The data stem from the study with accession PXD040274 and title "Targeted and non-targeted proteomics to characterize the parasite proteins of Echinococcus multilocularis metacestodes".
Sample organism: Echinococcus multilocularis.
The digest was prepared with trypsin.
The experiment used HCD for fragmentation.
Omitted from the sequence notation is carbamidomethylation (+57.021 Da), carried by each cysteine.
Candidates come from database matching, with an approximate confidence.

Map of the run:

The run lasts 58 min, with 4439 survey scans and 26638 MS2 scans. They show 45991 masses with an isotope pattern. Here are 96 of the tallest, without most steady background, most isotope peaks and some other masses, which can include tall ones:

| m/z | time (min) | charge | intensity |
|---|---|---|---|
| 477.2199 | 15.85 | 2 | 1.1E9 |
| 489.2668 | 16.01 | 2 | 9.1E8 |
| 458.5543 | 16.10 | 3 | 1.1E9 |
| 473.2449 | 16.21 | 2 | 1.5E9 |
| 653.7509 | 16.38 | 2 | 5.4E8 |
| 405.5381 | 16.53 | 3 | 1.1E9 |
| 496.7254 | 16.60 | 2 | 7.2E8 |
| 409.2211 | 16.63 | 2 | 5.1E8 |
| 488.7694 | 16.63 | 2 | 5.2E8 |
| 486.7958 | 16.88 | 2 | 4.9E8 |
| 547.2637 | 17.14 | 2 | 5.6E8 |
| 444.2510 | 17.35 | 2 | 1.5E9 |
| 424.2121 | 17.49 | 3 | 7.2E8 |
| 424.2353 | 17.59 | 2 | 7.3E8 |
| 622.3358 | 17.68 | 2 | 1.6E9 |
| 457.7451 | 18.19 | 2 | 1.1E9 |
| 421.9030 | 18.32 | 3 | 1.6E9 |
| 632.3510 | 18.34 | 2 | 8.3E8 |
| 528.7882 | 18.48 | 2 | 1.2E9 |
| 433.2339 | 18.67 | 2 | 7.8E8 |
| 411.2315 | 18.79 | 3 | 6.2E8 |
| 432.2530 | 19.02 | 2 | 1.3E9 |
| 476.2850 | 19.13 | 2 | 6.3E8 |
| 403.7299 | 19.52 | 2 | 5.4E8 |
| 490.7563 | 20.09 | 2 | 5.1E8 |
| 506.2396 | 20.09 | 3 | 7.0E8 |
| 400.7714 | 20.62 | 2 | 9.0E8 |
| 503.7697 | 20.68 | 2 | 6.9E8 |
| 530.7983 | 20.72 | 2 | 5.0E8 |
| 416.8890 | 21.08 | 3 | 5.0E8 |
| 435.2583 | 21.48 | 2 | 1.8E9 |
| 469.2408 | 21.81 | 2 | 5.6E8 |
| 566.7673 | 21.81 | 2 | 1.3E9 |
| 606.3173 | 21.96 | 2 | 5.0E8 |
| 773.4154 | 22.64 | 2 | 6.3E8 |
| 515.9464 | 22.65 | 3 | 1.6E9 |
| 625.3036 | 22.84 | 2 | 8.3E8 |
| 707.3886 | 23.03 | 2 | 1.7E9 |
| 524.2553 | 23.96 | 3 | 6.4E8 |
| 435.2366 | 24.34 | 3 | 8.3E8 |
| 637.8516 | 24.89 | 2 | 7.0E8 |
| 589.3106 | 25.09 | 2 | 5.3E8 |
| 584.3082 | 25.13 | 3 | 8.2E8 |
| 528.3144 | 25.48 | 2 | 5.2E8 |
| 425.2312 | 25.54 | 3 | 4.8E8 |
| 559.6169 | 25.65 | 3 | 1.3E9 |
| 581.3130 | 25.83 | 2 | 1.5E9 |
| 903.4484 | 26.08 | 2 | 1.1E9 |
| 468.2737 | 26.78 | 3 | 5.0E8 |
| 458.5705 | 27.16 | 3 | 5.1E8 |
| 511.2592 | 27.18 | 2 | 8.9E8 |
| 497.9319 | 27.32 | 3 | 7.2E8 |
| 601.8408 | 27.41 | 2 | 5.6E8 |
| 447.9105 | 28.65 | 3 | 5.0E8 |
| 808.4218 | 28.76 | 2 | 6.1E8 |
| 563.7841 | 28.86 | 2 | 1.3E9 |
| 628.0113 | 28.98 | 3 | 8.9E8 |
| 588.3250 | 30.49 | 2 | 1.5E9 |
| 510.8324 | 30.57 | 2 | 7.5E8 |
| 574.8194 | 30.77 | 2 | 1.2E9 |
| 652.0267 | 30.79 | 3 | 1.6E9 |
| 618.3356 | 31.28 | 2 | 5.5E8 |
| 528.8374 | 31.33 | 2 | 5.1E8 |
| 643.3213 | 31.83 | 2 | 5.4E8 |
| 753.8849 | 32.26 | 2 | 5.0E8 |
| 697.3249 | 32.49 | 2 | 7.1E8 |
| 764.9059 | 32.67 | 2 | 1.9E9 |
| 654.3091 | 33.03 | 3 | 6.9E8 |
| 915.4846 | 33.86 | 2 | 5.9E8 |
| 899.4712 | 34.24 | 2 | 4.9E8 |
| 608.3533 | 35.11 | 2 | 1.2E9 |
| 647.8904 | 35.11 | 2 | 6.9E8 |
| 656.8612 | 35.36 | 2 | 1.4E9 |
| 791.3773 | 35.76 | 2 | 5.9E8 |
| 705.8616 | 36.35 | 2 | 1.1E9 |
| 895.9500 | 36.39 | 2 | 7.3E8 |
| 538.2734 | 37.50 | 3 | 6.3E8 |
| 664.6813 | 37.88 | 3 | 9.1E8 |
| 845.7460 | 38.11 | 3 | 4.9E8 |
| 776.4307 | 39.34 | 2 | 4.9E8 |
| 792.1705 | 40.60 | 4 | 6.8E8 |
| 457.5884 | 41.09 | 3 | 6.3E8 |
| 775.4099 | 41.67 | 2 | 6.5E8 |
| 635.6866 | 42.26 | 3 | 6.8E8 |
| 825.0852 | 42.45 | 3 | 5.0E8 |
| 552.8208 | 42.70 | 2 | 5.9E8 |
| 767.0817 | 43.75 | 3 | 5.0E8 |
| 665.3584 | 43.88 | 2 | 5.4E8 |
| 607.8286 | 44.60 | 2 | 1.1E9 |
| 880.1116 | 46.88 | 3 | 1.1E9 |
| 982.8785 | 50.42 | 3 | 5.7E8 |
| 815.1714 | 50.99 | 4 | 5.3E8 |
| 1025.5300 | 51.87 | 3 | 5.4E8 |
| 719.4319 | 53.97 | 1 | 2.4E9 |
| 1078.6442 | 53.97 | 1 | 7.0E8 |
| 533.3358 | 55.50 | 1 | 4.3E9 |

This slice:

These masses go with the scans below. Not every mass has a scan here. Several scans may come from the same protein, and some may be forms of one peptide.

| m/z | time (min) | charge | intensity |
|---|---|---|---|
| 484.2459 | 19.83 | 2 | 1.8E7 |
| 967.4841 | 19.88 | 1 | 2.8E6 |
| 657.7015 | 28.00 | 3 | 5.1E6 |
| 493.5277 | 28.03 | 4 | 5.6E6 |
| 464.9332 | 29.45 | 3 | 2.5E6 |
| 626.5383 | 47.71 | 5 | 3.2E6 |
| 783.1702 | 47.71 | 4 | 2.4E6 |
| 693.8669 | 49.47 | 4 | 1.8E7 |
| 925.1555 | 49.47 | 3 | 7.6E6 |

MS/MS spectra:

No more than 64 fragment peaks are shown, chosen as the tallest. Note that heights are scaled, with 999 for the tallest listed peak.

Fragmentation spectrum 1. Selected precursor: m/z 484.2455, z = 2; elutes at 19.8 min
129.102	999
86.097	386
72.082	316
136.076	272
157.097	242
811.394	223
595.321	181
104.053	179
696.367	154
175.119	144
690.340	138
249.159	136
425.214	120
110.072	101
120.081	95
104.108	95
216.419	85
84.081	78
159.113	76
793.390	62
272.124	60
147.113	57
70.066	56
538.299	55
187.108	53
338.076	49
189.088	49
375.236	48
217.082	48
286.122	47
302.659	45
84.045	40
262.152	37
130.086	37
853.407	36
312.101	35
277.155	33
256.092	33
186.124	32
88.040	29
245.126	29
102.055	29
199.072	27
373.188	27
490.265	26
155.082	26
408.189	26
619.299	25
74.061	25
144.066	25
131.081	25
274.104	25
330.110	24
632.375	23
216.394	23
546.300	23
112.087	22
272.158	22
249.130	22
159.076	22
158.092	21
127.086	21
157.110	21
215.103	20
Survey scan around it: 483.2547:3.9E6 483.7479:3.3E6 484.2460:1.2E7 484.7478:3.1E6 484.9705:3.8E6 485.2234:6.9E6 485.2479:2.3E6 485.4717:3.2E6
Possible sequences:
1) GVDTGLYSR - 0.99
From: Adducin related protein (EmuJ_000830600, A0A068YEQ8)
Explained peaks: {"72.082": "V immonium", "74.061": "T immonium", "86.097": "L/I immonium", "88.040": "D immonium", "112.087": "R-NH3 immonium", "129.102": "a2", "131.081": "int TG-CO", "136.076": "Y immonium", "157.097": "b2", "157.110": "y1-H2O", "158.092": "y1-NH3", "159.076": "int TG", "175.119": "y1", "187.108": "int VD-CO", "189.088": "int DT-CO", "199.072": "int DT-H2O", "215.103": "int VD", "217.082": "int DT", "245.126": "y2-NH3", "249.159": "int LY-CO", "256.092": "int DTG-H2O", "262.152": "y2", "272.124": "b3", "274.104": "int DTG", "277.155": "int LY", "408.189": "y3-NH3", "425.214": "y3", "538.299": "y4", "595.321": "y5", "696.367": "y6", "793.390": "y7-H2O", "811.394": "y7"}

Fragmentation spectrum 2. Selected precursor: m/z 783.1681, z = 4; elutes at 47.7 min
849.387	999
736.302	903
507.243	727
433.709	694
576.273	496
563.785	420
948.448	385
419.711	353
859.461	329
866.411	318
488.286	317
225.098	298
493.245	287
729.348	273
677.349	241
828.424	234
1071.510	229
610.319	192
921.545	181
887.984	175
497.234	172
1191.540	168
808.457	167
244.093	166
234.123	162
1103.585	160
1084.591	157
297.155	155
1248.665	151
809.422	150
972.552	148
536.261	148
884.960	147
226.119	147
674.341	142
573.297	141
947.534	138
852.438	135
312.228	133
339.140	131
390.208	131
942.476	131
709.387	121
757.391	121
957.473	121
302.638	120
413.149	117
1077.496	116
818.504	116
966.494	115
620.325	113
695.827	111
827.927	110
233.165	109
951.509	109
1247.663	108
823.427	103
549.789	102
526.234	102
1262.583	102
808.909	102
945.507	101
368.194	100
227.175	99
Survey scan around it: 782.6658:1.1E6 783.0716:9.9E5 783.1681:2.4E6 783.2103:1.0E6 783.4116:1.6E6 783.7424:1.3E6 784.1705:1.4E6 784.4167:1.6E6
Possible sequences:
1) ISRNEEHFLIN[Deamidated]PFGLLYHEVTASSLIK as its M+1 isotope - 0.80
2) ISRNEEHFLINPFGLLYHEVTASSLIK as its M+2 isotope - 0.10
A deamidated peptide is hard to tell from a heavier isotope of the unmodified one.
From: Adducin related protein (EmuJ_000830600, A0A068YEQ8)
Explained peaks, taking the likeliest candidate: {"433.709": "b7(2+)", "507.243": "b8(2+)", "563.785": "b9(2+)", "620.325": "b10(2+)", "729.348": "b6", "818.504": "y8", "828.424": "b14(2+)", "849.387": "b7-NH3", "866.411": "b7", "884.960": "b15(2+)", "887.984": "y16(2+)", "945.507": "y17(2+)", "947.534": "y9", "1084.591": "y10", "1247.663": "y11", "1248.665": "y11 M+1"}

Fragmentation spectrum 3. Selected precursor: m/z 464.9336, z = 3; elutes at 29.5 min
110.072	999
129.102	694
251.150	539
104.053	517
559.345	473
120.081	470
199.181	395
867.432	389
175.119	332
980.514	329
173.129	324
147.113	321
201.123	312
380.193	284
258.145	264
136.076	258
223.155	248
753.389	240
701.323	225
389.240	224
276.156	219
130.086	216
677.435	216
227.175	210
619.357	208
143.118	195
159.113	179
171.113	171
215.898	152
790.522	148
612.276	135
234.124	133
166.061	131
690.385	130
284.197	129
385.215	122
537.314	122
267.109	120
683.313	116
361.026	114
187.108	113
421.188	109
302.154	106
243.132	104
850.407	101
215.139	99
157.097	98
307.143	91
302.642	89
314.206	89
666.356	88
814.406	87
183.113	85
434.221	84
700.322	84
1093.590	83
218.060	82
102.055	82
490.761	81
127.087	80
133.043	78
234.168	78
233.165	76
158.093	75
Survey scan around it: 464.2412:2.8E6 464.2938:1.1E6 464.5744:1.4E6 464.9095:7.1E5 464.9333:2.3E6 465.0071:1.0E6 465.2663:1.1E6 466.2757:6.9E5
Possible sequences:
1) VSLILNSESFRK - 0.99
From: Adducin related protein (EmuJ_000830600, A0A068YEQ8)
Explained peaks: {"102.055": "E immonium", "120.081": "F immonium", "129.102": "y1-H2O", "130.086": "y1-NH3", "147.113": "y1", "159.113": "a2", "187.108": "b2", "314.206": "int SLI", "434.221": "y7(2+)", "490.761": "y8(2+)", "537.314": "y4", "666.356": "y5", "753.389": "y6", "850.407": "y7-NH3", "867.432": "y7", "980.514": "y8", "1093.590": "y9"}
Probably co-isolated: IHEYSAMGLLEK/3 at m/z 464.24, with b2 251.150, y2 276.156, b3 380.193, y3 389.240, y5 559.345, y6 690.385, b6 701.323

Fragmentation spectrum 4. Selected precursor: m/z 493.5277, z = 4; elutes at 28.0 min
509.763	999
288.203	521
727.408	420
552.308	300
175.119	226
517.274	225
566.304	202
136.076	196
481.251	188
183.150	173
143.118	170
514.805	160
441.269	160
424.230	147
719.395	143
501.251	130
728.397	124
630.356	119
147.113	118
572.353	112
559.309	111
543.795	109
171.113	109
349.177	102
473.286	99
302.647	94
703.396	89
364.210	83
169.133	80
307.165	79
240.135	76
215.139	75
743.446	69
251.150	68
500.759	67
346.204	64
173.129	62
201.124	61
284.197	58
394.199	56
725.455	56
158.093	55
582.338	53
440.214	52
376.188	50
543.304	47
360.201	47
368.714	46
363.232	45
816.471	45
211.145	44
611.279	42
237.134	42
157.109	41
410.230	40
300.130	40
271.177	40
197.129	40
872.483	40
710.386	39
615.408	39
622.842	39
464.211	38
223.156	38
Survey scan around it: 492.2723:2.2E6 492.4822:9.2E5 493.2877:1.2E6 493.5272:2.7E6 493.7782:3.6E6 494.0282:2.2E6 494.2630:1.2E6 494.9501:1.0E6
Possible sequences:
1) RPLTGGHQNGIIPINDLR - 0.99
From: Adducin related protein (EmuJ_000830600, A0A068YEQ8)
Explained peaks: {"143.118": "int GI-CO", "157.109": "y1-H2O", "158.093": "y1-NH3", "171.113": "int GI", "175.119": "y1", "183.150": "int PL-CO", "197.129": "int LT-H2O", "211.145": "int PL", "215.139": "int LT", "237.134": "b2-NH3", "271.177": "y2-NH3", "284.197": "int GII", "288.203": "y2", "300.130": "int QNG", "360.201": "b7(2+)", "364.210": "y6(2+)", "424.230": "b8(2+)", "440.214": "int PIND", "481.251": "b9(2+)", "500.759": "b10-H2O(2+)", "501.251": "b10-NH3(2+)", "509.763": "b10(2+)", "517.274": "y4", "566.304": "b11(2+)", "582.338": "b6", "622.842": "b12(2+)", "630.356": "y5", "710.386": "y6-NH3", "719.395": "b7", "727.408": "y6"}

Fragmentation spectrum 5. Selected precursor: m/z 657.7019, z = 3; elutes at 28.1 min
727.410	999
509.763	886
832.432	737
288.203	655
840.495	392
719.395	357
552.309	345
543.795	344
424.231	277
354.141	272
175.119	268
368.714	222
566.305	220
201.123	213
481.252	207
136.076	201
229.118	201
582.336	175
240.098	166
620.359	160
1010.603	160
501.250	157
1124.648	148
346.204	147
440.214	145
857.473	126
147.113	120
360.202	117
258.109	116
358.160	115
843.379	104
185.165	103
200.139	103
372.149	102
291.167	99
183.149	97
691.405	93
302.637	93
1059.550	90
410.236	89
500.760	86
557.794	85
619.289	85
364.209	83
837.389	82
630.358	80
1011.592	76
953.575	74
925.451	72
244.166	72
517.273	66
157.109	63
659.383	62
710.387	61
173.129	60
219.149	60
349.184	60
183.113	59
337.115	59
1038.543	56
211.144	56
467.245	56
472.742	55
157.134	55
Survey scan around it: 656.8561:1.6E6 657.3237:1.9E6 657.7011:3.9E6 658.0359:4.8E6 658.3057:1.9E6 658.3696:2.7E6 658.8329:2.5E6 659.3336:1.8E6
The same neutral mass as scan 4, at another charge and at about the same time. Recurring here: scan 4's b10(2+), b11(2+), y1, y2, y4, y5, y6 and y6(2+).
Possible sequences:
1) RPLTGGHQNGIIPINDLR - 0.99
From: Adducin related protein (EmuJ_000830600, A0A068YEQ8)
Explained peaks: {"157.109": "y1-H2O", "175.119": "y1", "183.149": "int PL-CO", "201.123": "int DL-CO", "211.144": "int PL", "229.118": "int DL", "288.203": "y2", "360.202": "b7(2+)", "364.209": "y6(2+)", "424.231": "b8(2+)", "440.214": "int PIND", "472.742": "b9-NH3(2+)", "481.252": "b9(2+)", "500.760": "b10-H2O(2+)", "501.250": "b10-NH3(2+)", "509.763": "b10(2+)", "517.273": "y4", "557.794": "b11-NH3(2+)", "566.305": "b11(2+)", "582.336": "b6", "630.358": "y5", "691.405": "a7", "710.387": "y6-NH3", "719.395": "b7", "727.410": "y6", "840.495": "y7", "953.575": "y8", "1010.603": "y9", "1124.648": "y10"}

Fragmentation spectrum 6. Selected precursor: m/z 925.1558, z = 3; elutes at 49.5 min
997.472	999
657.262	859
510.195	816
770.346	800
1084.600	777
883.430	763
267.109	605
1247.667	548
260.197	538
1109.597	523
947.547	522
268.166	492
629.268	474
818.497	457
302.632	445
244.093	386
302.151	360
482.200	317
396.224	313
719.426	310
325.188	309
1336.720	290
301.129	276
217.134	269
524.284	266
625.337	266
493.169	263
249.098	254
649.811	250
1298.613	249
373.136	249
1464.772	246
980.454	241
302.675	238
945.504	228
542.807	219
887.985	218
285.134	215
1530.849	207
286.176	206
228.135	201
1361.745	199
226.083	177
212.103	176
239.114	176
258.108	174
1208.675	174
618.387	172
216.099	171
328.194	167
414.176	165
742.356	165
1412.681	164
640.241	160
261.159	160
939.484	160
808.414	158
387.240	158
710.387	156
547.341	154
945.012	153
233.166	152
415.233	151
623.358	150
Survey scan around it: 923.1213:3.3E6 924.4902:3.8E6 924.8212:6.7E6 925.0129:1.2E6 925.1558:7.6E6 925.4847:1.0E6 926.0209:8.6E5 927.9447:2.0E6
Possible sequences:
1) NEEHFLINPFGLLYHEVTASSLIK as its M+2 isotope - 0.99
From: Adducin related protein (EmuJ_000830600, A0A068YEQ8)
Explained peaks: {"212.103": "int NP", "216.099": "a2", "226.083": "b2-H2O", "228.135": "int IN", "233.166": "int FL-CO", "239.114": "int EH-CO", "244.093": "b2", "249.098": "int EH-H2O", "260.197": "y2", "261.159": "int FL", "267.109": "int EH", "285.134": "int HF", "301.129": "int YH", "302.151": "int PFG", "325.188": "int INP", "373.136": "b3", "414.176": "int EHF", "415.233": "int PFGL", "482.200": "a4", "493.169": "b4-NH3", "510.195": "b4", "542.807": "y10(2+)", "547.341": "y5", "618.387": "y6", "629.268": "a5", "640.241": "b5-NH3", "649.811": "b11(2+)", "657.262": "b5", "719.426": "y7", "742.356": "a6", "770.346": "b6", "818.497": "y8", "883.430": "b7", "887.985": "y16(2+)", "945.012": "y17(2+)", "947.547": "y9", "980.454": "b8-NH3", "997.472": "b8", "1084.600": "y10", "1247.667": "y11", "1298.613": "b11", "1530.849": "y14"}

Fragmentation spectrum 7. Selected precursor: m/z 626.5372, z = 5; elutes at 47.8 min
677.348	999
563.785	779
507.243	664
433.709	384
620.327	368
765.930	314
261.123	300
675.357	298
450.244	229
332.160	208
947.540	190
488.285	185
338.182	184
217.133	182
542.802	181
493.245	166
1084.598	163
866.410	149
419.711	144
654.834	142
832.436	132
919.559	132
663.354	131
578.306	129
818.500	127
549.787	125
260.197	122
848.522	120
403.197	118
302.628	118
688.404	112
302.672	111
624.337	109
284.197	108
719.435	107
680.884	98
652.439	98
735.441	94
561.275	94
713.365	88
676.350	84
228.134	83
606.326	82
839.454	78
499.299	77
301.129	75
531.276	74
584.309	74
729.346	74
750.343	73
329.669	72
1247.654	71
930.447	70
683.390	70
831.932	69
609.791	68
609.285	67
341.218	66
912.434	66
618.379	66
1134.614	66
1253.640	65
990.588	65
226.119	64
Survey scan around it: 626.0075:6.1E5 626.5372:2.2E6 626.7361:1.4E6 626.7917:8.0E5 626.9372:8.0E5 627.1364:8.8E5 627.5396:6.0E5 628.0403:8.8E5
Possible sequences:
1) ISRNEEHFLINPFGLLYHEVTASSLIK as its M+1 isotope - 0.99
From: Adducin related protein (EmuJ_000830600, A0A068YEQ8)
Explained peaks: {"228.134": "int IN", "260.197": "y2", "284.197": "int GLL", "301.129": "int YH", "341.218": "int LIN", "433.709": "b7(2+)", "488.285": "int FLIN", "507.243": "b8(2+)", "542.802": "y10(2+)", "563.785": "b9(2+)", "618.379": "y6", "620.327": "b10(2+)", "624.337": "y11(2+)", "677.348": "b11(2+)", "719.435": "y7", "729.346": "b6", "765.930": "y14(2+)", "818.500": "y8", "866.410": "b7", "947.540": "y9", "1084.598": "y10", "1247.654": "y11"}

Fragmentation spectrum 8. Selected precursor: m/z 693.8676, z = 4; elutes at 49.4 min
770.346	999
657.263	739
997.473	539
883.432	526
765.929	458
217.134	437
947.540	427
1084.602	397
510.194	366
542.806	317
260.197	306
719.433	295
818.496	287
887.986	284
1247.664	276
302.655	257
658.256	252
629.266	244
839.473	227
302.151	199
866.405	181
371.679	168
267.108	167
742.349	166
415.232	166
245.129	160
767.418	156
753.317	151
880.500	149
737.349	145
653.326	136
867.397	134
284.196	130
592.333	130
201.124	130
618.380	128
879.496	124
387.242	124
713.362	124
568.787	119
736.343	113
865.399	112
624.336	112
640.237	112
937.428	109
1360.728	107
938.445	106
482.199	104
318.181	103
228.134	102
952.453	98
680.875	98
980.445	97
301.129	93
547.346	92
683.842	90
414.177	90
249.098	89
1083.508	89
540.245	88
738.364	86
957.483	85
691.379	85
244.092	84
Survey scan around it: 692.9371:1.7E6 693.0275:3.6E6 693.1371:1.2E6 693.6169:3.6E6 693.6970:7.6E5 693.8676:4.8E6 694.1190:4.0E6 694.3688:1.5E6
Possible sequences:
1) NEEHFLINPFGLLYHEVTASSLIK as its M+1 isotope - 0.99
From: Adducin related protein (EmuJ_000830600, A0A068YEQ8)
Explained peaks: {"201.124": "int VT", "217.134": "int PF-CO", "228.134": "int IN", "244.092": "b2", "245.129": "int PF", "249.098": "int EH-H2O", "260.197": "y2", "267.108": "int EH", "284.196": "int GLL", "301.129": "int YH", "302.151": "int PFG", "318.181": "int FGL", "414.177": "int EHF", "415.232": "int PFGL", "482.199": "a4", "510.194": "b4", "542.806": "y10(2+)", "547.346": "y5", "592.333": "y16(3+)", "618.380": "y6", "624.336": "y11(2+)", "629.266": "a5", "640.237": "b5-NH3", "657.263": "b5", "680.875": "y12(2+)", "691.379": "int PFGLLY", "719.433": "y7", "742.349": "a6", "753.317": "b6-NH3", "765.929": "y14(2+)", "770.346": "b6", "818.496": "y8", "839.473": "y15(2+)", "866.405": "b7-NH3", "883.432": "b7", "887.986": "y16(2+)", "947.540": "y9", "980.445": "b8-NH3", "997.473": "b8", "1084.602": "y10", "1247.664": "y11"}

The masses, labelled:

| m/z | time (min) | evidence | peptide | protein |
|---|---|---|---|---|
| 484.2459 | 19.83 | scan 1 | GVDTGLYSR | Adducin related protein (A0A068YEQ8) |
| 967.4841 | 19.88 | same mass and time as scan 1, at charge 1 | GVDTGLYSR | Adducin related protein (A0A068YEQ8) |
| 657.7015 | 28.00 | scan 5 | RPLTGGHQNGIIPINDLR | Adducin related protein (A0A068YEQ8) |
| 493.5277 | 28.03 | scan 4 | RPLTGGHQNGIIPINDLR | Adducin related protein (A0A068YEQ8) |
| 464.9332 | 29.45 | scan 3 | VSLILNSESFRK | Adducin related protein (A0A068YEQ8) |
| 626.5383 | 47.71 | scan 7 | ISRNEEHFLINPFGLLYHEVTASSLIK as its M+1 isotope | Adducin related protein (A0A068YEQ8) |
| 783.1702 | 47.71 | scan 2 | ISRNEEHFLIN[Deamidated]PFGLLYHEVTASSLIK as its M+1 isotope (uncertain) | Adducin related protein (A0A068YEQ8) |
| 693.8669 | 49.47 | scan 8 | NEEHFLINPFGLLYHEVTASSLIK as its M+1 isotope | Adducin related protein (A0A068YEQ8) |
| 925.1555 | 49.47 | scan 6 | NEEHFLINPFGLLYHEVTASSLIK as its M+2 isotope | Adducin related protein (A0A068YEQ8) |

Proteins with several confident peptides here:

- Scans 1, 2, 3, 4, 5, 6, 7 and 8: 5 peptides of Adducin related protein (EmuJ_000830600, A0A068YEQ8). These scans cover residues 49-60, 99-125 and 158-184 of its 850 residues.